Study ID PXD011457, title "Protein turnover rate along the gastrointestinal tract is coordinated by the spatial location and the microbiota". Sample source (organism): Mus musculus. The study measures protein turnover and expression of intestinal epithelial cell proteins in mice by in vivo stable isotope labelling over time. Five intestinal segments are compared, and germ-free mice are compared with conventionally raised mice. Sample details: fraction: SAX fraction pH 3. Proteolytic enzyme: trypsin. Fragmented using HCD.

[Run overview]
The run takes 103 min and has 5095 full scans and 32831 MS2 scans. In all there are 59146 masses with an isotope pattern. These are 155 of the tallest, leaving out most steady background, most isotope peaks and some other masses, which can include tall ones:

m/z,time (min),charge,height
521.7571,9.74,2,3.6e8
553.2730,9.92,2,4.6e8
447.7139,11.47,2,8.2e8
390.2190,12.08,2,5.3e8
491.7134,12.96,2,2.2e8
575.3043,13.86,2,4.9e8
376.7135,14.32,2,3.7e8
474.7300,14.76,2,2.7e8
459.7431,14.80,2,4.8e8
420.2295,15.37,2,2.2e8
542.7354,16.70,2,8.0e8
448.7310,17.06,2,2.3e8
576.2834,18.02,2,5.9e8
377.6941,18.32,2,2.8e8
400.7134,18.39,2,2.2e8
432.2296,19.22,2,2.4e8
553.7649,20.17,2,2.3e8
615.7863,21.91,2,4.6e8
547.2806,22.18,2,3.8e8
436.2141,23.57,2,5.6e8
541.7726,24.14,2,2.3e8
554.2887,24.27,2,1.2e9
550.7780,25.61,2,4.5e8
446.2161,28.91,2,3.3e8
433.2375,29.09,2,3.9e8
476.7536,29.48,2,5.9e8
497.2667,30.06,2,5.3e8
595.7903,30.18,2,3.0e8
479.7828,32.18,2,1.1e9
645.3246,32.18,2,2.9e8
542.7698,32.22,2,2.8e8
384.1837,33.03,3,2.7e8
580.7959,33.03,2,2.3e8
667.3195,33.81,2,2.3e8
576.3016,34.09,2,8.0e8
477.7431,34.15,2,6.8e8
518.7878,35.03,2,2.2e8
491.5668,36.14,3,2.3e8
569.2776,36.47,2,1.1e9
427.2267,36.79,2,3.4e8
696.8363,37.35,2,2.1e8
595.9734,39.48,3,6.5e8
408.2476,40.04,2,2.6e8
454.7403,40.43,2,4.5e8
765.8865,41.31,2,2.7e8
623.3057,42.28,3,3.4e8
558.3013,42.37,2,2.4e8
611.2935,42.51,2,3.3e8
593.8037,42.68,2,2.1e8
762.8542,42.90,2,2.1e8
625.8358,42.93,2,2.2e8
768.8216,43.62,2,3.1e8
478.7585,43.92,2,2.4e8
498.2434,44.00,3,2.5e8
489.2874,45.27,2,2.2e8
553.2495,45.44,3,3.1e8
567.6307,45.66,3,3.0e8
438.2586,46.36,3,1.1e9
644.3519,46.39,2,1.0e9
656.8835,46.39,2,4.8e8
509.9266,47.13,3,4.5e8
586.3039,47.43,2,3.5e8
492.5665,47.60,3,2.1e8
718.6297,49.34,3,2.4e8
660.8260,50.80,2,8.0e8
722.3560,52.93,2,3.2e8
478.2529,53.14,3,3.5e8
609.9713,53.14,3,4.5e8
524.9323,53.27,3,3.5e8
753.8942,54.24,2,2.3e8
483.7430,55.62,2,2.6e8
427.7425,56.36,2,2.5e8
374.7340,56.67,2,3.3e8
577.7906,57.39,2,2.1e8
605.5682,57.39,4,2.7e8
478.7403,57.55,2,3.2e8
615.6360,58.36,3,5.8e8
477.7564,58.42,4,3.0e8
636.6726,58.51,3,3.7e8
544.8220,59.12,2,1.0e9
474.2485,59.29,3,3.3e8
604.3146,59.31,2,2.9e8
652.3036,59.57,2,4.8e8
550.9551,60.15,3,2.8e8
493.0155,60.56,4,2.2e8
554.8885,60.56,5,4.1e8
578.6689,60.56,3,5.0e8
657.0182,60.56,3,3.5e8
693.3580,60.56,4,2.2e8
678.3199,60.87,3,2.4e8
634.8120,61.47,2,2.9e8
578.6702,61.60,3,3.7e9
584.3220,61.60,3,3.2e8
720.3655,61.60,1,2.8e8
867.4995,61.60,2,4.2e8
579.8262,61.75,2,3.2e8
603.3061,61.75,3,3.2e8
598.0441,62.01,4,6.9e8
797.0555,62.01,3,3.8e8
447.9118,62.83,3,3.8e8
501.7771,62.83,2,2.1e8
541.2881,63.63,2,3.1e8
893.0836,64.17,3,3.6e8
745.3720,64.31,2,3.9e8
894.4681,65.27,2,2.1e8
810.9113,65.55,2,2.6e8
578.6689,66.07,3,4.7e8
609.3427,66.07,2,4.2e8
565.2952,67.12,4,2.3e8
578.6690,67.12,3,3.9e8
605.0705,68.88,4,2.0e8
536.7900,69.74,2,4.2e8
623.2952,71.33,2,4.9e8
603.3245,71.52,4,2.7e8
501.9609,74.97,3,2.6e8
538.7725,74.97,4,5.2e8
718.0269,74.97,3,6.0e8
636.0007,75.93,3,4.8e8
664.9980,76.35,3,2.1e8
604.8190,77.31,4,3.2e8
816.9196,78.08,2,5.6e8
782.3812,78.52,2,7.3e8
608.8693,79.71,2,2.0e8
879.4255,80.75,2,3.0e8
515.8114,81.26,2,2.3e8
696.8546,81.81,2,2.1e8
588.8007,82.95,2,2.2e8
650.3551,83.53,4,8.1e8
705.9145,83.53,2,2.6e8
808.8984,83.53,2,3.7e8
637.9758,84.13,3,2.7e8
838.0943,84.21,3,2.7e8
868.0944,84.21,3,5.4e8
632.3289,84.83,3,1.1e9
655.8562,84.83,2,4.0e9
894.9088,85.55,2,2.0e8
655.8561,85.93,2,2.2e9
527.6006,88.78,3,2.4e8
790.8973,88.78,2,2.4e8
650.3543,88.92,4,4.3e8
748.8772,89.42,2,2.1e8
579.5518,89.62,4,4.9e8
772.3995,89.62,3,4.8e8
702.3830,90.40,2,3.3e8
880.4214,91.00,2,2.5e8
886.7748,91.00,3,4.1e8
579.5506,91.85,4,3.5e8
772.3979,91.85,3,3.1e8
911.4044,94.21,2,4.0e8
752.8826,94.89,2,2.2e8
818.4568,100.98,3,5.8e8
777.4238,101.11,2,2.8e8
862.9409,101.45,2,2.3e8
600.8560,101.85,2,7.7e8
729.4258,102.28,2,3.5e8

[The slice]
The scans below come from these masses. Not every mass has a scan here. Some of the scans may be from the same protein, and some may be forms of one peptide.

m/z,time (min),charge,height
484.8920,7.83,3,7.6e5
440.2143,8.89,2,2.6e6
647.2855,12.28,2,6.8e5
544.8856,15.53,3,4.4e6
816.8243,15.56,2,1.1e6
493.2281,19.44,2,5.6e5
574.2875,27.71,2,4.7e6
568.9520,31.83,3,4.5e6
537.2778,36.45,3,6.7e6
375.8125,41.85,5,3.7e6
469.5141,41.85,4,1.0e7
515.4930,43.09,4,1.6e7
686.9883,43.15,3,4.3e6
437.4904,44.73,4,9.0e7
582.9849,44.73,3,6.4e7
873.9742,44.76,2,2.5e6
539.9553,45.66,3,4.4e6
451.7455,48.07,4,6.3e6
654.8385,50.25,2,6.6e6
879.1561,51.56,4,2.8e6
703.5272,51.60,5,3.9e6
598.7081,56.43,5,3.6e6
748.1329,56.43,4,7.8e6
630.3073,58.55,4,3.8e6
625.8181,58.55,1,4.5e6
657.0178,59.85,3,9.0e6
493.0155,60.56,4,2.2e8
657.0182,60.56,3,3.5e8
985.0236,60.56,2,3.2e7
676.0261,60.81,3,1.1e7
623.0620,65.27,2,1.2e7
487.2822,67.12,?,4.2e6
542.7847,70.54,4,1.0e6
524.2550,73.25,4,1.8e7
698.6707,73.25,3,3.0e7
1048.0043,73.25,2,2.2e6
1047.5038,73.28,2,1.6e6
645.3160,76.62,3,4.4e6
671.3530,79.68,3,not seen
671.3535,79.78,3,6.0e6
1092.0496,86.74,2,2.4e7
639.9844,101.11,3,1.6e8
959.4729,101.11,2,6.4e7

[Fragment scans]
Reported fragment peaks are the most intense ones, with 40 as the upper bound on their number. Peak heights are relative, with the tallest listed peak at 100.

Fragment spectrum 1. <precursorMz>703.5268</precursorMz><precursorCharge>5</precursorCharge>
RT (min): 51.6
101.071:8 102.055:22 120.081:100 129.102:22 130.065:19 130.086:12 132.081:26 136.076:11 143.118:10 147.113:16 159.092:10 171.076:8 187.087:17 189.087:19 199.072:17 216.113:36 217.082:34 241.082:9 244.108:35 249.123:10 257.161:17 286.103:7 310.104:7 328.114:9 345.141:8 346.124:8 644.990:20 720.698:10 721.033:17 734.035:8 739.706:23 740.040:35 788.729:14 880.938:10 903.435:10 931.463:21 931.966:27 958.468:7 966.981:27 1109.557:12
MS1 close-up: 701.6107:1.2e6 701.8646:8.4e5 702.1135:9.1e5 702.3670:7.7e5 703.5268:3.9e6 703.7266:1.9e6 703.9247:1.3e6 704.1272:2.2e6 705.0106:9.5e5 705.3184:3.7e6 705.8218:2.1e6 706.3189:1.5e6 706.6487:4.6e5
First choice: GWSESEQSEEFGGGIATMERKQTENARPSGEK picked at isotope +1
Est. probability: 0.90
Other contenders: none
Protein: LIM domain and actin-binding protein 1 (Lima1, Q9ERG0)
Identified fragments:
101.071	immonium Q
102.055	immonium E
120.081	immonium F
129.102	y_1-H2O
130.086	y_1-NH3
147.113	y_1
159.092	immonium W
189.087	internal SE-CO
199.072	internal SE-H2O
216.113	a_2
217.082	internal SE
244.108	b_2
257.161	internal KQ
328.114	internal ESE-H2O
345.141	internal SEQ
346.124	internal ESE
644.990	y_17^3
720.698	y_20^3
721.033	y_20^3 isotope
739.706	y_21^3
740.040	y_21^3 isotope
788.729	y_22^3
880.938	y_15^2
931.463	y_16^2
931.966	y_16^2 isotope
958.468	y_17-NH3^2
966.981	y_17^2

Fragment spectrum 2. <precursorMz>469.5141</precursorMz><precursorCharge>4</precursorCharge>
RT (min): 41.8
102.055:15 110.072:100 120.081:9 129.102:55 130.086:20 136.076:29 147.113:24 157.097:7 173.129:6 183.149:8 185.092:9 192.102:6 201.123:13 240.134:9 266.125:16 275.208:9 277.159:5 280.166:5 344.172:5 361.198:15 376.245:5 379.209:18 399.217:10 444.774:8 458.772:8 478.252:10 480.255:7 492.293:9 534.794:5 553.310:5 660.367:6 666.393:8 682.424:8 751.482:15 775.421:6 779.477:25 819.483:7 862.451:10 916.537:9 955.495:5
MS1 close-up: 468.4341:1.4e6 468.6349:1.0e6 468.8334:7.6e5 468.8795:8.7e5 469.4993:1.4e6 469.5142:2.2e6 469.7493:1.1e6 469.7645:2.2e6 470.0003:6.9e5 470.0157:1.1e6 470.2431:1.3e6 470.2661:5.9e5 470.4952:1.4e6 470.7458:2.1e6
First choice: PLARDLLHPSLEEEKK
Est. probability: 0.99
Other contenders: none
Protein: Small ribosomal subunit protein eS27-like (Rps27l, Q6ZWY3)
Identified fragments:
102.055	immonium E
110.072	immonium H
129.102	y_1-H2O
130.086	y_1-NH3
147.113	y_1
157.097	internal PS-CO
173.129	internal SL-CO
183.149	a_2
185.092	internal PS
201.123	internal SL
275.208	y_2
277.159	b_5^2
379.209	y_6-H2O^2
458.772	b_8^2
480.255	y_8^2
553.310	b_5
666.393	b_6
751.482	a_7
775.421	y_6
779.477	b_7
862.451	y_7
916.537	b_8

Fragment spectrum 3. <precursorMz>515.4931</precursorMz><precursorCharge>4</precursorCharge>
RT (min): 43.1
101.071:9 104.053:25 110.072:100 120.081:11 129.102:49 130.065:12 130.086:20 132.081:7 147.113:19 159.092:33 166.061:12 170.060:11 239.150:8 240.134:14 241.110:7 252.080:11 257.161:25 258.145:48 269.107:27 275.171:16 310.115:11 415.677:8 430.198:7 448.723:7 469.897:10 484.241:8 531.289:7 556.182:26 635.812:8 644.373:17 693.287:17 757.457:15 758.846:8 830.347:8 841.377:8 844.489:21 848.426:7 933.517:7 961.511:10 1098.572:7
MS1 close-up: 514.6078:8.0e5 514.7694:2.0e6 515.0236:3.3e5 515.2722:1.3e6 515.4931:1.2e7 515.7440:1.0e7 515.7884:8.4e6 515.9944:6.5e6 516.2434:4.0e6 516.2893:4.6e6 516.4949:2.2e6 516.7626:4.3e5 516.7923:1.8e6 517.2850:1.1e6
First choice: MHARDFTVSALHGDMDQK
Est. probability: 0.90
Other contenders: none
Protein: Eukaryotic initiation factor 4A-II (Eif4a2, P10630)
Identified fragments:
101.071	immonium Q
104.053	immonium M
110.072	immonium H
120.081	immonium F
129.102	y_1-H2O
130.086	y_1-NH3
147.113	y_1
241.110	a_2
257.161	y_2-H2O
258.145	y_2-NH3
269.107	b_2
275.171	y_2
310.115	internal HGD
415.677	y_7^2
430.198	b_7^2
693.287	y_6
830.347	y_7
841.377	b_7-H2O
Probable second peptide in the scan: WSLLQQQK (2+), giving y_4 531.289, y_5 644.373, y_6 757.457, y_7 844.489

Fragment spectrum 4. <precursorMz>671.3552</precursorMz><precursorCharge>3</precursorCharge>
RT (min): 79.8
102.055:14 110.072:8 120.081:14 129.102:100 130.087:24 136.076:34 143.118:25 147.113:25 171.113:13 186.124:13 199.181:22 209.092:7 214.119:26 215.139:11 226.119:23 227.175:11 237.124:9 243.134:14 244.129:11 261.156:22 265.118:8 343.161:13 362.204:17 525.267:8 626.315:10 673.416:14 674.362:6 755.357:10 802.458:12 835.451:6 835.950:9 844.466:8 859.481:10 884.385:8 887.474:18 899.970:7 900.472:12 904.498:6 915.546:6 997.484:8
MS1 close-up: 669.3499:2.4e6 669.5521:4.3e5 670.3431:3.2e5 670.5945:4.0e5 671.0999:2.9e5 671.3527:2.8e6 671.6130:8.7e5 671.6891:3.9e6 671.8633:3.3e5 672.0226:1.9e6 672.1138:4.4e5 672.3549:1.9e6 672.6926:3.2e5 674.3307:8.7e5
First choice: (carb)-GLEAFRGLKLEETYTNK
Est. probability: 0.90
Other contenders: none
Protein: Hydroxymethylglutaryl-CoA synthase, mitochondrial (Hmgcs2, P54869)
Identified fragments:
102.055	immonium E
120.081	immonium F
129.102	y_1-H2O
130.087	y_1-NH3
136.076	immonium Y
143.118	internal GL-CO
147.113	y_1
171.113	internal GL
186.124	a_2
214.119	b_2
215.139	internal LE-CO
237.124	internal TY-CO
243.134	internal LE
244.129	y_2-NH3
261.156	y_2
265.118	internal TY
343.161	b_3
362.204	y_3
525.267	y_4
626.315	y_5
755.357	y_6
835.451	y_14^2
835.950	y_14^2 isotope
859.481	a_8
887.474	b_8
899.970	y_15^2
900.472	y_15^2 isotope
997.484	y_8

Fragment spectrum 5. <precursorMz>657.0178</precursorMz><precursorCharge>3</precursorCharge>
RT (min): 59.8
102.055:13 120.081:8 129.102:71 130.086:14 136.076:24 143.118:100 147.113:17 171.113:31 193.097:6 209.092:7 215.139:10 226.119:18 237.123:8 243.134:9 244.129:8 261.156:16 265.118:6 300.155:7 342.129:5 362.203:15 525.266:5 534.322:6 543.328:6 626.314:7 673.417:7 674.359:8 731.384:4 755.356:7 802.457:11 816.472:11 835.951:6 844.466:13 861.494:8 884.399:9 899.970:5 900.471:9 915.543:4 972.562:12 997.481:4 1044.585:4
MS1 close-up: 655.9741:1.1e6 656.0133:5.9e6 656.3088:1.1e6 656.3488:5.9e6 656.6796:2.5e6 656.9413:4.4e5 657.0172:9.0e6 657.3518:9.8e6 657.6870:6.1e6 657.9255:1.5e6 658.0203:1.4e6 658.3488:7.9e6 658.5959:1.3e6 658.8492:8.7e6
Compared with scan 4, the neutral mass is about 43.01 Da lighter. The peaks in common include scan 4's y_1, y_2, y_3, y_4, y_5, y_6, y_8 and y_15^2. Shifted by that mass: that scan's b_2 to 171.113, b_3 to 300.155, b_8 to 844.466.
First choice: GLEAFRGLKLEETYTNK
Est. probability: 0.99
Other contenders: none
Protein: Hydroxymethylglutaryl-CoA synthase, mitochondrial (Hmgcs2, P54869)
Identified fragments:
102.055	immonium E
120.081	immonium F
129.102	y_1-H2O
130.086	y_1-NH3
136.076	immonium Y
143.118	a_2
147.113	y_1
171.113	b_2
215.139	internal LE-CO
237.123	internal TY-CO
243.134	internal LE
244.129	y_2-NH3
261.156	y_2
265.118	internal TY
300.155	b_3
362.203	y_3
525.266	y_4
534.322	b_10-H2O^2
543.328	b_10^2
626.314	y_5
674.359	b_6
731.384	b_7
755.356	y_6
816.472	a_8
844.466	b_8
884.399	y_7
899.970	y_15^2
900.471	y_15^2 isotope
972.562	b_9
997.481	y_8

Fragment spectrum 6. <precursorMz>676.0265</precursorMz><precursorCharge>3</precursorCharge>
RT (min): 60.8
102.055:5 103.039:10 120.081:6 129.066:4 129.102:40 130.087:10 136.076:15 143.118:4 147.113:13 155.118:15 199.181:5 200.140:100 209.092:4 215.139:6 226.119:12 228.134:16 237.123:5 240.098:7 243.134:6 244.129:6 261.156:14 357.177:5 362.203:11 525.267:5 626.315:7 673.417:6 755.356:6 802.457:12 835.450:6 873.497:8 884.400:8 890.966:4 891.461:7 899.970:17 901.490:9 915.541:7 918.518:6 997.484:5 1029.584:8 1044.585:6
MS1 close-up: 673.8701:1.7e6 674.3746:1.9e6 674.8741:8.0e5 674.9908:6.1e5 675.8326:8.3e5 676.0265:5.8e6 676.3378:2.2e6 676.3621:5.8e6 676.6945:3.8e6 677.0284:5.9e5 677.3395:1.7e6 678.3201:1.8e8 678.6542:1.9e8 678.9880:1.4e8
Against scan 5, this peptide measures about 57.03 Da heavier. The peaks in common include that scan's y_2, y_3, y_4, y_5, y_6, y_7, y_8 and y_15^2. Shifted by that mass: scan 5's b_2 to 228.134, b_3 to 357.177, b_8 to 901.490, b_9 to 1029.584.
First choice: (cam)-GLEAFRGLKLEETYTNK
Est. probability: 0.70
Other contenders: none of these - 0.30
Protein: Hydroxymethylglutaryl-CoA synthase, mitochondrial (Hmgcs2, P54869), if the peptide is right
Identified fragments:
102.055	immonium E
120.081	immonium F
129.102	y_1-H2O
130.087	y_1-NH3
136.076	immonium Y
147.113	y_1
200.140	a_2
215.139	internal LE-CO
228.134	b_2
243.134	internal LE
244.129	y_2-NH3
261.156	y_2
357.177	b_3
362.203	y_3
525.267	y_4
626.315	y_5
755.356	y_6
835.450	y_14^2
873.497	a_8
884.400	y_7
890.966	y_15-H2O^2
891.461	y_15-NH3^2
899.970	y_15^2
901.490	b_8
997.484	y_8
1029.584	b_9

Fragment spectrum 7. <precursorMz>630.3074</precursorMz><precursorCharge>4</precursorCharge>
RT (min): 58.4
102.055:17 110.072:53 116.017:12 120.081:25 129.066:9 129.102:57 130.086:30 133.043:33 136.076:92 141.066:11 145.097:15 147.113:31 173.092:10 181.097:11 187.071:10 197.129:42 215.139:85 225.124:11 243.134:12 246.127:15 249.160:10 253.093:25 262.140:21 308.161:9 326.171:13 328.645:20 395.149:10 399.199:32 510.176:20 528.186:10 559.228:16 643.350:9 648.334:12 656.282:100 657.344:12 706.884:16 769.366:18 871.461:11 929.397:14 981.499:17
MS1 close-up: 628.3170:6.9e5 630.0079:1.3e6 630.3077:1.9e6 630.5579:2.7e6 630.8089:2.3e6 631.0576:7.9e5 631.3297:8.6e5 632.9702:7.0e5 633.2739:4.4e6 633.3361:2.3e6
First choice: ELTADARELKGELYC(cam)LPC(cam)HDK
Est. probability: 0.90
Other contenders: none
Protein: LIM and senescent cell antigen-like-containing domain protein 1 (Lims1, Q99JW4)
Identified fragments:
102.055	a_1
110.072	immonium H
129.102	y_1-H2O
130.086	y_1-NH3
133.043	immonium C(cam)
136.076	immonium Y
145.097	internal TA-CO
147.113	y_1
173.092	internal TA
187.071	internal AD
215.139	a_2
225.124	b_2-H2O
243.134	b_2
253.093	internal HD
262.140	y_2
326.171	b_3-H2O
328.645	y_5^2
395.149	internal PC(cam)H
399.199	y_3
510.176	internal PC(cam)HD
559.228	y_4
648.334	b_12-H2O^2
656.282	y_5
657.344	b_12^2
769.366	y_6
929.397	y_7
981.499	b_9-H2O

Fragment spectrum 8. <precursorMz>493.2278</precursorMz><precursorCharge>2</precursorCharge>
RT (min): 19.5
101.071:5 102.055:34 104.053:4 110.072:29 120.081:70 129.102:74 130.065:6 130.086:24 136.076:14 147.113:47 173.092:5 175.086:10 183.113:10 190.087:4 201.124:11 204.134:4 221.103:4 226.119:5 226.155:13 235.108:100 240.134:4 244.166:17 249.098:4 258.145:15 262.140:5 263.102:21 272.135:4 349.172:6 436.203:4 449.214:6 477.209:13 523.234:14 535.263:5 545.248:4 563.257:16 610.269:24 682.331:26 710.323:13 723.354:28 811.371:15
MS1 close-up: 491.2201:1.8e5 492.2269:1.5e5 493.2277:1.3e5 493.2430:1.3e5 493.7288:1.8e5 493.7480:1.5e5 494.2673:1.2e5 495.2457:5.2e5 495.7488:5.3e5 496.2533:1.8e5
First choice: DFLSSSSDK
Est. probability: 0.99
Other contenders: none
Protein: Hydroxymethylglutaryl-CoA synthase, mitochondrial (Hmgcs2, P54869)
Identified fragments:
120.081	immonium F
129.102	y_1-H2O
130.086	y_1-NH3
147.113	y_1
183.113	internal LS-H2O
201.124	internal LS
235.108	a_2
262.140	y_2
263.102	b_2
349.172	y_3
436.203	y_4
523.234	y_5
610.269	y_6
723.354	y_7

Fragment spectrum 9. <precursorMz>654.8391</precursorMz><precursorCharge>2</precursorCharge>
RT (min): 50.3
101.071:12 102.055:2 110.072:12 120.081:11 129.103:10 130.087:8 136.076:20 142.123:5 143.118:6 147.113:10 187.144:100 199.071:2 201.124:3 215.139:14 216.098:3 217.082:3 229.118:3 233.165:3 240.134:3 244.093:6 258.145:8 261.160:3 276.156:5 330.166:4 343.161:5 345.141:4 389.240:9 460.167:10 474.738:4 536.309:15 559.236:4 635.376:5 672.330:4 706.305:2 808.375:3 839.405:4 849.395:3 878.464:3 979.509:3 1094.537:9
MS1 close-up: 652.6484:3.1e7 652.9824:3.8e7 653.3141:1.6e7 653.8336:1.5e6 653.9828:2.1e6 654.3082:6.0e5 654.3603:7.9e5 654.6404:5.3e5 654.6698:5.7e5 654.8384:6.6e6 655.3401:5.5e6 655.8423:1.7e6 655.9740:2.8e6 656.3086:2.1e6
First choice: TLDTNEVFLEK
Est. probability: 0.99
Other contenders: none
Protein: Myomegalin (Pde4dip, Q80YT7)
Identified fragments:
102.055	immonium E
120.081	immonium F
129.103	y_1-H2O
130.087	y_1-NH3
147.113	y_1
187.144	a_2
199.071	internal DT-H2O
201.124	internal LD-CO
215.139	b_2
216.098	internal TN
217.082	internal DT
229.118	internal LD
233.165	internal FL-CO
244.093	internal NE
258.145	y_2-H2O
261.160	internal FL
276.156	y_2
330.166	b_3
343.161	internal NEV
345.141	internal TNE
389.240	y_3
460.167	internal DTNE
536.309	y_4
635.376	y_5
878.464	y_7
979.509	y_8
1094.537	y_9

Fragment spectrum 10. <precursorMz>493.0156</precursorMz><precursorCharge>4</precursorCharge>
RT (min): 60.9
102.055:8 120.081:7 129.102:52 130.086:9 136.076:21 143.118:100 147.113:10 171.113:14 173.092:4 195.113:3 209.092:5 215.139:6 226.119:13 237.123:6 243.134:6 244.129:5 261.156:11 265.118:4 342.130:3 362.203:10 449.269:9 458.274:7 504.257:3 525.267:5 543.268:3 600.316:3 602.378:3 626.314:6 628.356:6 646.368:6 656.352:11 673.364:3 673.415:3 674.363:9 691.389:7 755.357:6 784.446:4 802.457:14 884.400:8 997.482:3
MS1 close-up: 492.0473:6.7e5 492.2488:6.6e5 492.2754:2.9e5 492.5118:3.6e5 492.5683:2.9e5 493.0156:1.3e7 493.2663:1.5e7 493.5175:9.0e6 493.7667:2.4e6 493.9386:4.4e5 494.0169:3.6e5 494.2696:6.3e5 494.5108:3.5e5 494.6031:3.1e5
The same neutral mass as scan 5, at another charge. The peaks in common include scan 5's y_1, y_2, y_3, y_4, y_5, y_6, y_7 and y_8.
First choice: GLEAFRGLKLEETYTNK
Est. probability: 0.99
Other contenders: none
Protein: Hydroxymethylglutaryl-CoA synthase, mitochondrial (Hmgcs2, P54869)
Identified fragments:
102.055	immonium E
120.081	immonium F
129.102	y_1-H2O
130.086	y_1-NH3
136.076	immonium Y
143.118	a_2
147.113	y_1
171.113	b_2
173.092	y_3-NH3^2
215.139	internal LE-CO
237.123	internal TY-CO
243.134	internal LE
244.129	y_2-NH3
261.156	y_2
265.118	internal TY
362.203	y_3
504.257	internal EAFR
525.267	y_4
600.316	y_15^3
626.314	y_5
646.368	a_6
656.352	b_6-H2O
674.363	b_6
755.357	y_6
884.400	y_7
997.482	y_8

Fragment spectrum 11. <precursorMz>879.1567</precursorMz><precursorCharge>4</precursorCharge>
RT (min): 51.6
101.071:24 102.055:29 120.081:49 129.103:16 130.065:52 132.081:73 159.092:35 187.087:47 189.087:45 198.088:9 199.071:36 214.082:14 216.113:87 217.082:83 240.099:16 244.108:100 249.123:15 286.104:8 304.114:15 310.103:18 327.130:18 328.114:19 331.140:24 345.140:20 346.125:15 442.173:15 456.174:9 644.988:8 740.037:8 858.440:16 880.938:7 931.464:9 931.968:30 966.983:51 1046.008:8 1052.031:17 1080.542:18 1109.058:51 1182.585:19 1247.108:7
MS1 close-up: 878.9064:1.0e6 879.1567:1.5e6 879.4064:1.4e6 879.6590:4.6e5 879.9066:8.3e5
First choice: GWSESEQSEEFGGGIATMERKQTENARPSGEK picked at isotope +1
Est. probability: 0.90
Other contenders: none
Protein: LIM domain and actin-binding protein 1 (Lima1, Q9ERG0)
Identified fragments:
101.071	immonium Q
102.055	immonium E
120.081	immonium F
129.103	y_1-H2O
159.092	immonium W
189.087	internal SE-CO
199.071	internal SE-H2O
216.113	a_2
217.082	internal SE
244.108	b_2
286.104	internal SES-H2O
304.114	internal SES
327.130	internal SEQ-H2O
328.114	internal ESE-H2O
331.140	b_3
345.140	internal SEQ
346.125	internal ESE
442.173	b_4-H2O
644.988	y_17^3
858.440	y_8
880.938	y_15^2
931.464	y_16^2
931.968	y_16^2 isotope
966.983	y_17^2
1052.031	y_19^2
1080.542	y_20^2
1109.058	y_21^2
1182.585	y_22^2
1247.108	y_23^2

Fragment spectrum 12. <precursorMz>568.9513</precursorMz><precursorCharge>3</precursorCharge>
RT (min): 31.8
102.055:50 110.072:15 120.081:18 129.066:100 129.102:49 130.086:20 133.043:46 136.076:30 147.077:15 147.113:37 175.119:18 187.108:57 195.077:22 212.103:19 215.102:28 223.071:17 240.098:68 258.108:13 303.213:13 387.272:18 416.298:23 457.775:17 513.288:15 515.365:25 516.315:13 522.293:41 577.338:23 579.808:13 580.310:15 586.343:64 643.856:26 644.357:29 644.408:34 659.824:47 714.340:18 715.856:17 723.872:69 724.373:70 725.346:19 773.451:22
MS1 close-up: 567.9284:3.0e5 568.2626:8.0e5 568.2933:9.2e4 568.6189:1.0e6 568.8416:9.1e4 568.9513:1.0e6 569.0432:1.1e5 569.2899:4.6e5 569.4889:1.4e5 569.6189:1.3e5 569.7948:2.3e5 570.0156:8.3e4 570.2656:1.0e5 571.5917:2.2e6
First choice: not identified

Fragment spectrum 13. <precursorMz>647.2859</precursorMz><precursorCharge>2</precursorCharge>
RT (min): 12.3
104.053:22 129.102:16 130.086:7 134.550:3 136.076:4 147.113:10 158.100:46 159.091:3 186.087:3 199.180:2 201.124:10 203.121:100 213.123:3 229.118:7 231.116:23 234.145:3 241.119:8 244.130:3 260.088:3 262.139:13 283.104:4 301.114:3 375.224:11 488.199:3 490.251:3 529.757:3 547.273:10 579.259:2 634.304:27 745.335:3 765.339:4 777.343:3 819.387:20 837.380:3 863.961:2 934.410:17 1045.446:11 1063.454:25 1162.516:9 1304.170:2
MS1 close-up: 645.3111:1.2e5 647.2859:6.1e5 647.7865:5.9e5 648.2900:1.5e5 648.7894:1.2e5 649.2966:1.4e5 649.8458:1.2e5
First choice: MVEDGQSGDLDK
Est. probability: 0.99
Other contenders: none
Protein: Ras-responsive element-binding protein 1 (Rreb1, Q3UH06)
Identified fragments:
104.053	immonium M
129.102	y_1-H2O
130.086	y_1-NH3
147.113	y_1
186.087	internal GQ
201.124	internal VE-CO
203.121	a_2
229.118	internal VE
231.116	b_2
244.130	y_2-H2O
260.088	internal SGD
262.139	y_2
301.114	internal DGQ
375.224	y_3
490.251	y_4
547.273	y_5
634.304	y_6
745.335	y_7-NH3
819.387	y_8
934.410	y_9
1045.446	y_10-H2O
1063.454	y_10
1162.516	y_11

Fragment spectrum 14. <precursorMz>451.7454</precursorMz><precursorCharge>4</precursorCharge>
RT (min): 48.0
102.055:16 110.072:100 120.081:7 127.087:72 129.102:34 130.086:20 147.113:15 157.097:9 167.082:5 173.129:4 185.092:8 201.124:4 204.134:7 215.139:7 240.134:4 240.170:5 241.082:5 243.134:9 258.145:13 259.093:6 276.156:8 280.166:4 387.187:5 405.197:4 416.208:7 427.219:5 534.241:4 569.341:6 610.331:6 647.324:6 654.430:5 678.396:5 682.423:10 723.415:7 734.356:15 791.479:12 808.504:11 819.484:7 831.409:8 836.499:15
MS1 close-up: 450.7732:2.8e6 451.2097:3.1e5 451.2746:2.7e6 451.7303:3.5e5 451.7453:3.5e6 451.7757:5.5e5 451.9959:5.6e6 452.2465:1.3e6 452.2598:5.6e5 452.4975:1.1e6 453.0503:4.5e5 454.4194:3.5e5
First choice: (cam)-PLARDLLHPSLEEEK
Est. probability: 0.70
Other contenders: none of these - 0.30
Protein: Small ribosomal subunit protein eS27-like (Rps27l, Q6ZWY3), if the peptide is right
Identified fragments:
102.055	immonium E
110.072	immonium H
127.087	a_1
129.102	y_1-H2O
130.086	y_1-NH3
147.113	y_1
157.097	internal PS-CO
167.082	internal PS-H2O
173.129	internal SL-CO
185.092	internal PS
201.124	internal SL
215.139	internal LE-CO
240.170	a_2
241.082	internal EE-H2O
243.134	internal LE
258.145	y_2-H2O
259.093	internal EE
276.156	y_2
387.187	y_3-H2O
405.197	y_3
416.208	y_7^2
427.219	internal PSLE
534.241	y_4
610.331	b_5
647.324	y_5
723.415	b_6
734.356	y_6
808.504	a_7
831.409	y_7
836.499	b_7

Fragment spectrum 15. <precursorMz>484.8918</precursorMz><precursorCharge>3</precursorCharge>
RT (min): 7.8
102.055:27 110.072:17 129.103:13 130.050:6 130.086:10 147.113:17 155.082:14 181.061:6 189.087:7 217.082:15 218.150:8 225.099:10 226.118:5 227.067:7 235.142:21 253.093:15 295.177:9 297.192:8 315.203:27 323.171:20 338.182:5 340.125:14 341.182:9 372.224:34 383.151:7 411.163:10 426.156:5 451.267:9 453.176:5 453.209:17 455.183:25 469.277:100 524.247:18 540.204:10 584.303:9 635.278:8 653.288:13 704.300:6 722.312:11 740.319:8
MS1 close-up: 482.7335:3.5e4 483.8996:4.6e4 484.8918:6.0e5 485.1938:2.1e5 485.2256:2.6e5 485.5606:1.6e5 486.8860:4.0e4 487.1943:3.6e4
First choice: LSHDAESEDPGPAK
Est. probability: 0.99
Other contenders: none
Protein: Ras-responsive element-binding protein 1 (Rreb1, Q3UH06)
Identified fragments:
102.055	immonium E
110.072	immonium H
129.103	y_1-H2O
130.086	y_1-NH3
147.113	y_1
155.082	internal PG
189.087	internal ES-CO
217.082	internal ES
218.150	y_2
225.099	internal SH
226.118	internal GPA
235.142	y_5^2
253.093	internal HD
297.192	y_3-H2O
315.203	y_3
323.171	internal PGPA
338.182	b_3
340.125	internal SHD
372.224	y_4
411.163	internal SHDA
453.176	internal HDAE
453.209	b_4
469.277	y_5
524.247	b_5
584.303	y_6
635.278	b_6-H2O
653.288	b_6
722.312	b_7-H2O
740.319	b_7

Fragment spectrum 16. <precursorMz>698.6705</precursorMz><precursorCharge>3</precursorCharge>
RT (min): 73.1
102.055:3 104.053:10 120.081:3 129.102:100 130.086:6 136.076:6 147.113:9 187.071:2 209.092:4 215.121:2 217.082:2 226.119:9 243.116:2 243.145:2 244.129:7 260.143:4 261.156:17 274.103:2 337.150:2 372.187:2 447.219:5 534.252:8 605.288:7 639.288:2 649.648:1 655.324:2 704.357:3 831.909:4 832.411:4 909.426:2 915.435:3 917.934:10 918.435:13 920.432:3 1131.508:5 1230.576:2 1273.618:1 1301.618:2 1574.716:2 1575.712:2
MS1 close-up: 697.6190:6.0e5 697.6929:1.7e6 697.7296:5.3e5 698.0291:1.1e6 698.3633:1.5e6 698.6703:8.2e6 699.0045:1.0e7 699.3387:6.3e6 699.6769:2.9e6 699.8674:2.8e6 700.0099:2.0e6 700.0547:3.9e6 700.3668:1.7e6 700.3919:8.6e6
First choice: MKGDYFRYLSEVASGENK
Est. probability: 0.99
Other contenders: none
Protein: 14-3-3 protein beta/alpha (Ywhab, Q9CQV8)
Identified fragments:
102.055	immonium E
104.053	immonium M
120.081	immonium F
129.102	y_1-H2O
130.086	y_1-NH3
136.076	immonium Y
147.113	y_1
243.116	b_2-NH3
243.145	y_2-H2O
244.129	y_2-NH3
260.143	b_2
261.156	y_2
274.103	internal SGE
372.187	y_3-H2O
447.219	y_4
534.252	y_5
605.288	y_6
704.357	y_7
831.909	y_14^2
832.411	y_14^2 isotope
909.426	y_16-NH3^2
917.934	y_16^2
918.435	y_16^2 isotope
920.432	y_9

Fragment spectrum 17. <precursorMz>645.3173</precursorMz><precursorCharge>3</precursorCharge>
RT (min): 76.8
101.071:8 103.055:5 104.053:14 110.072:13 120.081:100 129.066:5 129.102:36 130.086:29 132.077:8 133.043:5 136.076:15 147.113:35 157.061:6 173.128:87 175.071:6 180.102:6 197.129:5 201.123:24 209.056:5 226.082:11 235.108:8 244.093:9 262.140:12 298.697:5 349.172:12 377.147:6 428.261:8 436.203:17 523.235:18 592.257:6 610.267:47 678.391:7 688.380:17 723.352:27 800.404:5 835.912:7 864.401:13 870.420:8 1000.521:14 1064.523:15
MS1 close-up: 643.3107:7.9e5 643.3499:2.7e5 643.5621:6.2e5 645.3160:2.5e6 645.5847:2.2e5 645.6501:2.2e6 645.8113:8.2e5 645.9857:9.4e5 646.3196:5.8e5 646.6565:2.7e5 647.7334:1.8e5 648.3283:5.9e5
Compared with scan 8, this peptide measures about 948.49 Da heavier. Shared peaks include that scan's y_1, y_2, y_3, y_4, y_5, y_6 and y_7.
First choice: SLARLM(ox)FNDFLSSSSDK
Est. probability: 0.99
Other contenders: none
Protein: Hydroxymethylglutaryl-CoA synthase, mitochondrial (Hmgcs2, P54869)
Identified fragments:
104.053	immonium M
120.081	immonium F
129.102	y_1-H2O
130.086	y_1-NH3
147.113	y_1
157.061	internal SS-H2O
173.128	a_2
175.071	internal SS
201.123	b_2
262.140	y_2
349.172	y_3
377.147	internal FND
428.261	b_4
436.203	y_4
523.235	y_5
592.257	y_6-H2O
610.267	y_6
688.380	b_6
723.352	y_7
870.420	y_8
1000.521	b_9-CH4SO
1064.523	b_9

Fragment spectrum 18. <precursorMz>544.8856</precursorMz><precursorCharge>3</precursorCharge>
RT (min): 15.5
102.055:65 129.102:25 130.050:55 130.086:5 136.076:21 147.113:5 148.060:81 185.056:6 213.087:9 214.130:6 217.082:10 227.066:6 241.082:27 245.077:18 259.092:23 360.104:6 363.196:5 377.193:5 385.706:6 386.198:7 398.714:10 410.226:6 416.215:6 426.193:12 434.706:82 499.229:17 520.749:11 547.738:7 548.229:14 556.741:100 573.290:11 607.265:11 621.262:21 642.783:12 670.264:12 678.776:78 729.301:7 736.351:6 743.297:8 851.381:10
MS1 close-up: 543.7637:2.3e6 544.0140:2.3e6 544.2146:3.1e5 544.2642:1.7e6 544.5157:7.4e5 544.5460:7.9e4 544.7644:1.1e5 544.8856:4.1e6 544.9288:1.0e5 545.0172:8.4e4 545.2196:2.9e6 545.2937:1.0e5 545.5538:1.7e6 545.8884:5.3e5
First choice: RNRYYDEDEDEE
Est. probability: 0.99
Other contenders: none
Protein: LIM domain and actin-binding protein 1 (Lima1, Q9ERG0)
Identified fragments:
102.055	immonium E
130.050	y_1-H2O
136.076	immonium Y
148.060	y_1
214.130	b_3^2
217.082	internal DE-CO
227.066	internal DE-H2O
245.077	internal DE
259.092	y_2-H2O
360.104	internal DED
377.193	b_5^2
410.226	b_3-NH3
426.193	b_6-NH3^2
434.706	b_6^2
499.229	b_7^2
547.738	b_8-H2O^2
548.229	b_8-NH3^2
556.741	b_8^2
573.290	b_4-NH3
621.262	b_9^2
670.264	b_10-NH3^2
678.776	b_10^2
736.351	b_5-NH3
743.297	b_11^2
851.381	b_6-NH3

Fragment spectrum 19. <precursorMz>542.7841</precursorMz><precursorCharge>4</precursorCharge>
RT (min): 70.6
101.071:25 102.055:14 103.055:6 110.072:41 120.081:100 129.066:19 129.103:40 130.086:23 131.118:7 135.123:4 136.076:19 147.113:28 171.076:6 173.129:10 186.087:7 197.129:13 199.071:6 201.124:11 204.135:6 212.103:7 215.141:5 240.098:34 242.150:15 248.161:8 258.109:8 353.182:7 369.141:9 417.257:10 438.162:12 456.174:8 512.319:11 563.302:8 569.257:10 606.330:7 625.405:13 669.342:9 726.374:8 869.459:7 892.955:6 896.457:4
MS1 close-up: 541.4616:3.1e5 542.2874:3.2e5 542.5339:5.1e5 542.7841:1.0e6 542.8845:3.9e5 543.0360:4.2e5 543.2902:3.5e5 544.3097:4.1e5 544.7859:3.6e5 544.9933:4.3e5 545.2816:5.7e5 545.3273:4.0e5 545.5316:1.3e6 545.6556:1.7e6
First choice: EQESIIQQLQTSLHDRNK picked at isotope +1
Est. probability: 0.90
Other contenders: none
Protein: Myomegalin (Pde4dip, Q80YT7)
Identified fragments:
101.071	immonium Q
102.055	a_1
110.072	immonium H
129.103	y_1-H2O
130.086	y_1-NH3
147.113	y_1
240.098	b_2-H2O
258.109	b_2
369.141	b_3-H2O
417.257	y_3
456.174	b_4-H2O
569.257	b_5-H2O
606.330	y_10^2
669.342	y_5
869.459	y_7

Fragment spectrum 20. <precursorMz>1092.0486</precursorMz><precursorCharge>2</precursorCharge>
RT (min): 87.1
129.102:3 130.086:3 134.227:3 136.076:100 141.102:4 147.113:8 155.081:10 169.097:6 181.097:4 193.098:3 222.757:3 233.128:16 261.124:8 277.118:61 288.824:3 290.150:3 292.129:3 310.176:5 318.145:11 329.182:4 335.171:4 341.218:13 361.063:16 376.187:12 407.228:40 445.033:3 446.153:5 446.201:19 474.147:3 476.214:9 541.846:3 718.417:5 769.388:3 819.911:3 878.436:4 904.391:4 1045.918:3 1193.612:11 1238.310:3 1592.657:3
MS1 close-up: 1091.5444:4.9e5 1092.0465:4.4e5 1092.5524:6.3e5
First choice: no reliable match

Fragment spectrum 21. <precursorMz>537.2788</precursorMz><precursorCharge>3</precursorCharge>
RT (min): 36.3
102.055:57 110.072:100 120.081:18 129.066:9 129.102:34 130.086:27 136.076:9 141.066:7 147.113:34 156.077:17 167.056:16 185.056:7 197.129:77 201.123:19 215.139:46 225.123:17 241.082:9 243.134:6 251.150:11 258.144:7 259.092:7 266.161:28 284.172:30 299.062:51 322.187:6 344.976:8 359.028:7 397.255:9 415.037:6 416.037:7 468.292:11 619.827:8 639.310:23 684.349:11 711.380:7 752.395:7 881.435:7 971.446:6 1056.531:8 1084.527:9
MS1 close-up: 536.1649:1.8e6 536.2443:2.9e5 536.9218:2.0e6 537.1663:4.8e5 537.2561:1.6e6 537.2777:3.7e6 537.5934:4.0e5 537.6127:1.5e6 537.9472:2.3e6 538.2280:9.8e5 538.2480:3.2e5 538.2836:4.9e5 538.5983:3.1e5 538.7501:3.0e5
First choice: ELEERLENEALHK
Est. probability: 0.99
Other contenders: none
Protein: Shootin-1 (Shtn1, Q8K2Q9)
Identified fragments:
102.055	a_1
110.072	immonium H
129.102	y_1-H2O
130.086	y_1-NH3
147.113	y_1
215.139	a_2
225.123	b_2-H2O
241.082	internal EE-H2O
243.134	b_2
251.150	internal LH
259.092	internal EE
266.161	y_2-H2O
284.172	y_2
322.187	internal ALH
397.255	y_3
468.292	y_4
619.827	y_10^2
639.310	b_5-H2O
684.349	y_11^2
711.380	y_6
752.395	b_6-H2O
881.435	b_7-H2O

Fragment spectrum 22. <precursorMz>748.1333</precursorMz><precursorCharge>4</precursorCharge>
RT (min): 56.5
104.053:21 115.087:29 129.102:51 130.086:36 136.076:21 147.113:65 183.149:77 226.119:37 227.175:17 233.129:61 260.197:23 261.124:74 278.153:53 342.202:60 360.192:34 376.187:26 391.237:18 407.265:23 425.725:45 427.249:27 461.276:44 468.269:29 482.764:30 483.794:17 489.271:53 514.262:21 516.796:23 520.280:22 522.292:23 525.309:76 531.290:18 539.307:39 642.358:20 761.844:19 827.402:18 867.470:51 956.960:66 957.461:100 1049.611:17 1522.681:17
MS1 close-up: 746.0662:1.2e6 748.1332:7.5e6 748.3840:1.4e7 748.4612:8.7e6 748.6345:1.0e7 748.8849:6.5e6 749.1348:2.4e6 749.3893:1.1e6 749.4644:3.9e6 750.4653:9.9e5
First choice: IDREKPQPIPYVYGSRGPTEADELMK
Est. probability: 0.90
Other contenders: none
Protein: Glucose-6-phosphate 1-dehydrogenase X (G6pdx, Q00612)
Identified fragments:
104.053	immonium M
129.102	y_1-H2O
130.086	y_1-NH3
136.076	immonium Y
147.113	y_1
261.124	y_2-NH3
278.153	y_2
360.192	internal PYV
391.237	y_3
425.725	b_7-NH3^2
482.764	b_8^2
514.262	b_4
520.280	y_4
539.307	b_9^2
642.358	b_5
867.470	b_7
956.960	y_17^2
957.461	y_17^2 isotope

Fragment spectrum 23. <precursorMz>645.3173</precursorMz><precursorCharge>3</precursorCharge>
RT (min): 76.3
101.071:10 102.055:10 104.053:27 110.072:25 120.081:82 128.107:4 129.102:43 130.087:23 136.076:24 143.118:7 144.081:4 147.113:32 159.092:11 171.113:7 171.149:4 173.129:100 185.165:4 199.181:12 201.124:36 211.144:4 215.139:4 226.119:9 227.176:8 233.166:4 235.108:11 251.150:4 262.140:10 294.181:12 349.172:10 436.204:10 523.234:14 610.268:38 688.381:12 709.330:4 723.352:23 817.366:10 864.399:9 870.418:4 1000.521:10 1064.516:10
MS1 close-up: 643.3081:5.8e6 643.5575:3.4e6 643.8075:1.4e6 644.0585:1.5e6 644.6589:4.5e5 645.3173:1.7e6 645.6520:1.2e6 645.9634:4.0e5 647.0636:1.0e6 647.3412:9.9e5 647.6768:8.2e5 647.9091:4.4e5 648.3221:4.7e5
Same precursor as scan 17. Recurring here: that scan's y_1, y_2, y_3, y_4, y_5, y_6, y_7 and y_8.
First choice: SLARLM(ox)FNDFLSSSSDK
Est. probability: 0.99
Other contenders: none
Protein: Hydroxymethylglutaryl-CoA synthase, mitochondrial (Hmgcs2, P54869)
Identified fragments:
104.053	immonium M
120.081	immonium F
129.102	y_1-H2O
130.087	y_1-NH3
147.113	y_1
173.129	a_2
201.124	b_2
262.140	y_2
349.172	y_3
436.204	y_4
523.234	y_5
610.268	y_6
688.381	b_6
723.352	y_7
870.418	y_8
1000.521	b_9-CH4SO
1064.516	b_9

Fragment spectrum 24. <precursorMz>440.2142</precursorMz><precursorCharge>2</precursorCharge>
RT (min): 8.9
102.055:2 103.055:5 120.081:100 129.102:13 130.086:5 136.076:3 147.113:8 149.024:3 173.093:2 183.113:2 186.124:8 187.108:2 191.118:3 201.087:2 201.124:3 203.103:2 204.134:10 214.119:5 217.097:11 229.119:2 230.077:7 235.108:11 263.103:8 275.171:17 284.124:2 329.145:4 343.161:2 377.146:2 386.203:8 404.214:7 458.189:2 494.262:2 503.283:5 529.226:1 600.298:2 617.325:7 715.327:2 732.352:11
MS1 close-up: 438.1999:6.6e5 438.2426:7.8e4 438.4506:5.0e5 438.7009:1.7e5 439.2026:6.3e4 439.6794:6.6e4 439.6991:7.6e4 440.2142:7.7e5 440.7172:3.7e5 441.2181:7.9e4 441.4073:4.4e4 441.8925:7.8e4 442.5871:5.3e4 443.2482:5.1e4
First choice: FN(deam)NVEAGK
Est. probability: 0.99
Other contenders: none
Protein: Hydroxymethylglutaryl-CoA synthase, mitochondrial (Hmgcs2, P54869)
Identified fragments:
102.055	immonium E
120.081	immonium F
129.102	y_1-H2O
130.086	y_1-NH3
147.113	y_1
173.093	internal EA-CO
186.124	y_2-H2O
187.108	y_2-NH3
201.087	internal EA
201.124	internal VE-CO
204.134	y_2
214.119	internal NV
229.119	internal VE
230.077	internal N(deam)N
235.108	a_2
263.103	b_2
275.171	y_3
329.145	internal N(deam)NV
343.161	internal NVE
377.146	b_3
386.203	y_4-H2O
404.214	y_4
458.189	internal N(deam)NVE
503.283	y_5
600.298	y_6-NH3
617.325	y_6
715.327	y_7-NH3
732.352	y_7

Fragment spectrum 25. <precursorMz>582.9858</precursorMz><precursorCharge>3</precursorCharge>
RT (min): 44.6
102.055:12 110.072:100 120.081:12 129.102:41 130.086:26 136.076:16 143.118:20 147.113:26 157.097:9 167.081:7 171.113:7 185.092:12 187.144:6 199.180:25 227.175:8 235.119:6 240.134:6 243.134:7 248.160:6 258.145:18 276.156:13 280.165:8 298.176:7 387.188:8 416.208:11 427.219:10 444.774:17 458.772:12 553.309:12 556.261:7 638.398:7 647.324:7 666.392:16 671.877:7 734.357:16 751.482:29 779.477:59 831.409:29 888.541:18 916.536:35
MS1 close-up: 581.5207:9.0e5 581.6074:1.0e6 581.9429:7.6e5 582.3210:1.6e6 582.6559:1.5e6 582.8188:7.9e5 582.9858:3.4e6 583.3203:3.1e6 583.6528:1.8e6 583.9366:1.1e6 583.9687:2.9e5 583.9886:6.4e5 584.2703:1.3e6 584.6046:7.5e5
Compared with scan 2, this peptide measures about 128.09 Da lighter. Shared peaks include scan 2's b_5, b_6, b_7, b_8, b_8^2 and y_1. Moved by the same mass, divided by the ion's charge: scan 2's y_6 to 647.324 (y_5 here), y_7 to 734.357 (y_6 here), y_8^2 to 416.208 (y_7^2 here).
First choice: PLARDLLHPSLEEEK
Est. probability: 0.99
Other contenders: none
Protein: Small ribosomal subunit protein eS27-like (Rps27l, Q6ZWY3)
Identified fragments:
102.055	immonium E
110.072	immonium H
129.102	y_1-H2O
130.086	y_1-NH3
147.113	y_1
157.097	internal PS-CO
167.081	internal PS-H2O
185.092	internal PS
199.180	internal LL-CO
227.175	internal LL
235.119	internal HP
243.134	internal LE
258.145	y_2-H2O
276.156	y_2
280.165	internal PSL-H2O
298.176	internal PSL
387.188	y_3-H2O
416.208	y_7^2
427.219	internal PSLE
458.772	b_8^2
553.309	b_5
556.261	internal PSLEE
638.398	a_6
647.324	y_5
666.392	b_6
671.877	b_12^2
734.357	y_6
751.482	a_7
779.477	b_7
831.409	y_7
888.541	a_8
916.536	b_8

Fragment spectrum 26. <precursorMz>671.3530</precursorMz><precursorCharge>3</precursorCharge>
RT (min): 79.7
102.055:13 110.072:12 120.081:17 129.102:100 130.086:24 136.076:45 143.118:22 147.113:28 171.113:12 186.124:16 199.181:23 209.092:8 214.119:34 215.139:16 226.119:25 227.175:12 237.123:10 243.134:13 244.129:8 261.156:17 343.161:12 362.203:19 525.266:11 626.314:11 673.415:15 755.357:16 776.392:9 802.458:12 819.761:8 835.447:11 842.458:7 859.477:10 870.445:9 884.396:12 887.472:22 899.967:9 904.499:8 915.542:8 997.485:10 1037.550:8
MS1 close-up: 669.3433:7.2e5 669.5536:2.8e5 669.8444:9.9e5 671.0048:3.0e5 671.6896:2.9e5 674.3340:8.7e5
Same precursor as scan 4 and at about the same time. Shared peaks include scan 4's y_2, y_3, y_4, y_5, y_6, y_8, y_14^2 and y_15^2.
First choice: (carb)-GLEAFRGLKLEETYTNK
Est. probability: 0.90
Other contenders: none
Protein: Hydroxymethylglutaryl-CoA synthase, mitochondrial (Hmgcs2, P54869)
Identified fragments:
102.055	immonium E
120.081	immonium F
129.102	y_1-H2O
130.086	y_1-NH3
136.076	immonium Y
143.118	internal GL-CO
147.113	y_1
171.113	internal GL
186.124	a_2
214.119	b_2
215.139	internal LE-CO
243.134	internal LE
244.129	y_2-NH3
261.156	y_2
343.161	b_3
362.203	y_3
525.266	y_4
626.314	y_5
755.357	y_6
835.447	y_14^2
859.477	a_8
870.445	b_8-NH3
884.396	y_7
887.472	b_8
899.967	y_15^2
997.485	y_8

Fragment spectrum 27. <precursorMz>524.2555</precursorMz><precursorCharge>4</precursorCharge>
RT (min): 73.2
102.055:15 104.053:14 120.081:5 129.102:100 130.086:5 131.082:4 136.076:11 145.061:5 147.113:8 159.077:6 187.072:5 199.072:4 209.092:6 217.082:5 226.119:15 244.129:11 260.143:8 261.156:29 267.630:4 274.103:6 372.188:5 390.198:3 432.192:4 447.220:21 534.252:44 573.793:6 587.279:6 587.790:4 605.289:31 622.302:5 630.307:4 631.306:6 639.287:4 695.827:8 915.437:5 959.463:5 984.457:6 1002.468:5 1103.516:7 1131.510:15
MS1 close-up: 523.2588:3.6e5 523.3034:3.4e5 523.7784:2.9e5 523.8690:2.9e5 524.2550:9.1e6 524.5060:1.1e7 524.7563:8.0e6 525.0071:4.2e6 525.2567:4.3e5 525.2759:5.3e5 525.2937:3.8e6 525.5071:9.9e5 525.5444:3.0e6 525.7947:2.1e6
Same neutral mass as scan 16, in a different charge state and at about the same time. Recurring here: that scan's b_2, y_1, y_2, y_4, y_5 and y_6.
First choice: MKGDYFRYLSEVASGENK
Est. probability: 0.99
Other contenders: none
Protein: 14-3-3 protein beta/alpha (Ywhab, Q9CQV8)
Identified fragments:
102.055	immonium E
104.053	immonium M
120.081	immonium F
129.102	y_1-H2O
130.086	y_1-NH3
131.082	y_2^2
136.076	immonium Y
145.061	internal SG
147.113	y_1
159.077	internal AS
187.072	internal GE
199.072	internal SE-H2O
217.082	internal SE
244.129	y_2-NH3
260.143	b_2
261.156	y_2
267.630	y_5^2
274.103	internal SGE
372.188	y_3-H2O
390.198	y_3
432.192	b_4
447.220	y_4
534.252	y_5
587.279	y_6-H2O
587.790	b_9^2
605.289	y_6
622.302	b_10-H2O^2
630.307	internal YFRY
631.306	b_10^2
695.827	b_11^2

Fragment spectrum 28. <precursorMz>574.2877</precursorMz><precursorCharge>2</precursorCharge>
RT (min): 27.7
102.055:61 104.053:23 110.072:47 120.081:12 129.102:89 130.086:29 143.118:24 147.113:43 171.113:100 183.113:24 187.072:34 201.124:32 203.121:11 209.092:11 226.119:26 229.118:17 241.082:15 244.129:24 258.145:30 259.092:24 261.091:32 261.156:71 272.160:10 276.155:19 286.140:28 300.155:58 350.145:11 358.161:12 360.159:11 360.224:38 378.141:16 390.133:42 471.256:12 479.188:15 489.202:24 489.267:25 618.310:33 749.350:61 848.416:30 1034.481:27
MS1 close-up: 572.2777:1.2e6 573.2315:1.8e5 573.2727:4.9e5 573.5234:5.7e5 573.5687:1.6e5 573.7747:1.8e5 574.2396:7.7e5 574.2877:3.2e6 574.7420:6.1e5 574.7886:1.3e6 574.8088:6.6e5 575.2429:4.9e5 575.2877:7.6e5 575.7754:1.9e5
First choice: LGEVMEEVNK
Est. probability: 0.99
Other contenders: none
Protein: Shootin-1 (Shtn1, Q8K2Q9)
Identified fragments:
102.055	immonium E
104.053	immonium M
129.102	y_1-H2O
130.086	y_1-NH3
143.118	a_2
147.113	y_1
171.113	b_2
187.072	internal GE
201.124	internal EV-CO
229.118	internal EV
241.082	internal EE-H2O
244.129	y_2-NH3
259.092	internal EE
261.091	internal ME
261.156	y_2
272.160	a_3
286.140	internal GEV
300.155	b_3
358.161	internal EEV
360.159	internal EVM
360.224	y_3
390.133	internal MEE
471.256	y_4-H2O
489.202	internal EVME
489.267	y_4
618.310	y_5
749.350	y_6
848.416	y_7
1034.481	y_9

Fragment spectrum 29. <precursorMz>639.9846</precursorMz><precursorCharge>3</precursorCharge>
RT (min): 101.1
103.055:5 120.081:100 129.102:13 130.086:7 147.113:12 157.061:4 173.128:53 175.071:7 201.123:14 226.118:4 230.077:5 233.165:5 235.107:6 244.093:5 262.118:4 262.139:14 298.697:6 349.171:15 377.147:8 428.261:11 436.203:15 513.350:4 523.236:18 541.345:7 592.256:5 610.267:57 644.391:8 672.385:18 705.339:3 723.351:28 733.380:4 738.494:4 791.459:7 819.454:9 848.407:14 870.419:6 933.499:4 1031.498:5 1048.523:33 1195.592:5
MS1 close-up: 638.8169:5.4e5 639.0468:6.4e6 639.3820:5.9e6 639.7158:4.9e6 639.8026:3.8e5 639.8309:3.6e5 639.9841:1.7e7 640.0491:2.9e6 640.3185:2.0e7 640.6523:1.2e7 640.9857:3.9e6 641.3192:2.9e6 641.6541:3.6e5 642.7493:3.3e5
Compared with scan 17, this peptide measures about 16.00 Da lighter. The peaks in common include scan 17's y_1, y_2, y_3, y_4, y_5, y_6, y_7 and y_8. Moved by the same mass: that scan's b_6 to 672.385, b_9 to 1048.523.
First choice: SLARLMFNDFLSSSSDK
Est. probability: 0.99
Other contenders: none
Protein: Hydroxymethylglutaryl-CoA synthase, mitochondrial (Hmgcs2, P54869)
Identified fragments:
120.081	immonium F
129.102	y_1-H2O
130.086	y_1-NH3
147.113	y_1
157.061	internal SS-H2O
173.128	a_2
175.071	internal SS
201.123	b_2
230.077	internal ND
262.118	y_5^2
262.139	y_2
349.171	y_3
377.147	internal FND
428.261	b_4
436.203	y_4
513.350	a_5
523.236	y_5
541.345	b_5
592.256	y_6-H2O
610.267	y_6
644.391	a_6
672.385	b_6
705.339	y_7-H2O
723.351	y_7
791.459	a_7
819.454	b_7
870.419	y_8
933.499	b_8
1031.498	b_9-NH3
1048.523	b_9
1195.592	b_10

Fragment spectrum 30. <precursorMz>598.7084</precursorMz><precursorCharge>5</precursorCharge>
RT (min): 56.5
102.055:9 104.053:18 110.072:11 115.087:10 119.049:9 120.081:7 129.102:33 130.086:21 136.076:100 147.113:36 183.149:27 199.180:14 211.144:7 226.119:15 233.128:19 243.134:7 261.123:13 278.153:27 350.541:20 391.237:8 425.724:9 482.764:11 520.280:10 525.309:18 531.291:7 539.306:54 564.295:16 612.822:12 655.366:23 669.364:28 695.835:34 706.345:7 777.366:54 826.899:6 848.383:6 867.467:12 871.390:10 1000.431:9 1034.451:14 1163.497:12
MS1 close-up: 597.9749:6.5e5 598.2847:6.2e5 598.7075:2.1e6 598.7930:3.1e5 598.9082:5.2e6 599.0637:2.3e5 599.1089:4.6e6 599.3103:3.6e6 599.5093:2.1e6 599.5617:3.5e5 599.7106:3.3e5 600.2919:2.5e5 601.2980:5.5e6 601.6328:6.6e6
The same neutral mass as scan 22, in a different charge state and at about the same time. Recurring here: scan 22's b_7, b_8^2, b_9^2, y_1, y_2, y_3 and y_4.
First choice: IDREKPQPIPYVYGSRGPTEADELMK
Est. probability: 0.90
Other contenders: none
Protein: Glucose-6-phosphate 1-dehydrogenase X (G6pdx, Q00612)
Identified fragments:
102.055	immonium E
104.053	immonium M
129.102	y_1-H2O
130.086	y_1-NH3
136.076	immonium Y
147.113	y_1
183.149	internal PI-CO
211.144	internal PI
226.119	internal PQ
243.134	internal EL
261.123	y_2-NH3
278.153	y_2
391.237	y_3
425.724	b_7-NH3^2
482.764	b_8^2
520.280	y_4
539.306	b_9^2
669.364	b_11^2
695.835	y_13^2
706.345	y_6
777.366	y_14^2
826.899	y_15^2
867.467	b_7

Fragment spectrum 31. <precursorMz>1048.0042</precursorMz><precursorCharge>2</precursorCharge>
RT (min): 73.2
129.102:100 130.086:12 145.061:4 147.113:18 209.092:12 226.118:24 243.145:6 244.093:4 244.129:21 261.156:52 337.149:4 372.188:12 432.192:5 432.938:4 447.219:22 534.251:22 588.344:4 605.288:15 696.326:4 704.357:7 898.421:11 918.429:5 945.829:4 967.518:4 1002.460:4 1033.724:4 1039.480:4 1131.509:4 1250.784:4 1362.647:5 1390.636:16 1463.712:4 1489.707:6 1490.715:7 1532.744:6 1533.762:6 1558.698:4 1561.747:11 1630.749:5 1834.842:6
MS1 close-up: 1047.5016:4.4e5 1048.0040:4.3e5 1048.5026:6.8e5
First choice: MKGDYFRYLSEVASGENK picked at isotope +1
Est. probability: 0.99
Other contenders: none
Protein: 14-3-3 protein beta/alpha (Ywhab, Q9CQV8)
Identified fragments:
129.102	y_1-H2O
130.086	y_1-NH3
145.061	internal SG
147.113	y_1
243.145	y_2-H2O
244.093	internal EN
244.129	y_2-NH3
261.156	y_2
372.188	y_3-H2O
432.192	b_4
447.219	y_4
534.251	y_5
605.288	y_6
704.357	y_7
898.421	b_7
1362.647	a_11
1390.636	b_11
1489.707	b_12
1490.715	b_12 isotope
1630.749	b_14-NH3

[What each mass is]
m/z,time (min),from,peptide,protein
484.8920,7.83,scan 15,LSHDAESEDPGPAK,Rreb1
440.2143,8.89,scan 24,FN(deam)NVEAGK,Hmgcs2
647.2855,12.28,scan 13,MVEDGQSGDLDK,Rreb1
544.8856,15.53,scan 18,RNRYYDEDEDEE,Lima1
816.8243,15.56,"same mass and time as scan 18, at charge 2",RNRYYDEDEDEE,Lima1
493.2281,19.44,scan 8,DFLSSSSDK,Hmgcs2
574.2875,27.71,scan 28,LGEVMEEVNK,Shtn1
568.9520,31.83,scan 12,not assigned,-
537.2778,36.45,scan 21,ELEERLENEALHK,Shtn1
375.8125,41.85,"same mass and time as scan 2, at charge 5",PLARDLLHPSLEEEKK,Rps27l
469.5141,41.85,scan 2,PLARDLLHPSLEEEKK,Rps27l
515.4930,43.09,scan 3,MHARDFTVSALHGDMDQK,Eif4a2
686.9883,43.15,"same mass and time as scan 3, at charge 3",MHARDFTVSALHGDMDQK,Eif4a2
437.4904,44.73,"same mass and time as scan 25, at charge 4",PLARDLLHPSLEEEK,Rps27l
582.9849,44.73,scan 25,PLARDLLHPSLEEEK,Rps27l
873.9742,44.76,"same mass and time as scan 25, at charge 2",PLARDLLHPSLEEEK,Rps27l
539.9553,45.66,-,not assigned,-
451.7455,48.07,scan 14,(cam)-PLARDLLHPSLEEEK (uncertain),"Rps27l, if the peptide is right"
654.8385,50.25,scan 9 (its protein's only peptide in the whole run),TLDTNEVFLEK,Pde4dip (rests on one peptide)
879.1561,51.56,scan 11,GWSESEQSEEFGGGIATMERKQTENARPSGEK picked at isotope +1,Lima1
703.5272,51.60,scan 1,GWSESEQSEEFGGGIATMERKQTENARPSGEK picked at isotope +1,Lima1
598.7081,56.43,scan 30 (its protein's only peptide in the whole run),IDREKPQPIPYVYGSRGPTEADELMK,G6pdx (rests on one peptide)
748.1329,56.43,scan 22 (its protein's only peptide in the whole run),IDREKPQPIPYVYGSRGPTEADELMK,G6pdx (rests on one peptide)
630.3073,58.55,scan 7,ELTADARELKGELYC(cam)LPC(cam)HDK,Lims1
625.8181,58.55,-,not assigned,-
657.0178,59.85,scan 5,GLEAFRGLKLEETYTNK,Hmgcs2
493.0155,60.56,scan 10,GLEAFRGLKLEETYTNK,Hmgcs2
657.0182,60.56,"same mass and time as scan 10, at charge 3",GLEAFRGLKLEETYTNK,Hmgcs2
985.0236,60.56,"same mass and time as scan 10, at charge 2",GLEAFRGLKLEETYTNK,Hmgcs2
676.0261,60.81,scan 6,(cam)-GLEAFRGLKLEETYTNK (uncertain),"Hmgcs2, if the peptide is right"
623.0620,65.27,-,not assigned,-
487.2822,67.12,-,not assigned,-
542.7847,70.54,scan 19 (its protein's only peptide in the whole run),EQESIIQQLQTSLHDRNK picked at isotope +1,Pde4dip (rests on one peptide)
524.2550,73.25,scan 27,MKGDYFRYLSEVASGENK,Ywhab
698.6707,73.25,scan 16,MKGDYFRYLSEVASGENK,Ywhab
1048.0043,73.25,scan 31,MKGDYFRYLSEVASGENK picked at isotope +1,Ywhab
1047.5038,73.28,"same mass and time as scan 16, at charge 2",MKGDYFRYLSEVASGENK,Ywhab
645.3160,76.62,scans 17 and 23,SLARLM(ox)FNDFLSSSSDK,Hmgcs2
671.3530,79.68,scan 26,(carb)-GLEAFRGLKLEETYTNK,Hmgcs2
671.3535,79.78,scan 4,(carb)-GLEAFRGLKLEETYTNK,Hmgcs2
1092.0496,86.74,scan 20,not assigned,-
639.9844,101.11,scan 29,SLARLMFNDFLSSSSDK,Hmgcs2
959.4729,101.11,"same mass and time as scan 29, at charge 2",SLARLMFNDFLSSSSDK,Hmgcs2

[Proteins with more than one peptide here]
- Scans 1, 11 and 18: 2 peptides of LIM domain and actin-binding protein 1 (Lima1, Q9ERG0). These scans cover residues 613-644 and 742-753 of its 753 residues.
- Scans 2 and 25: 2 peptides of Small ribosomal subunit protein eS27-like (Rps27l, Q6ZWY3). These scans cover residues 2-17 of its 84 residues. Scan 14 may belong here too.
- Scans 4, 5, 8, 10, 17, 23, 24, 26 and 29: 4 peptides of Hydroxymethylglutaryl-CoA synthase, mitochondrial (Hmgcs2, P54869). These scans cover residues 76-83, 311-327 and 334-350 of its 508 residues. Scan 6 may belong here too.
- Scans 9 and 19: 2 peptides of Myomegalin (Pde4dip, Q80YT7). These scans cover residues 466-476 and 575-592 of its 2224 residues.
- Scans 13 and 15: 2 peptides of Ras-responsive element-binding protein 1 (Rreb1, Q3UH06). These scans cover residues 174-187 and 189-200 of its 1700 residues.
- Scans 21 and 28: 2 peptides of Shootin-1 (Shtn1, Q8K2Q9). These scans cover residues 172-181 and 289-301 of its 631 residues.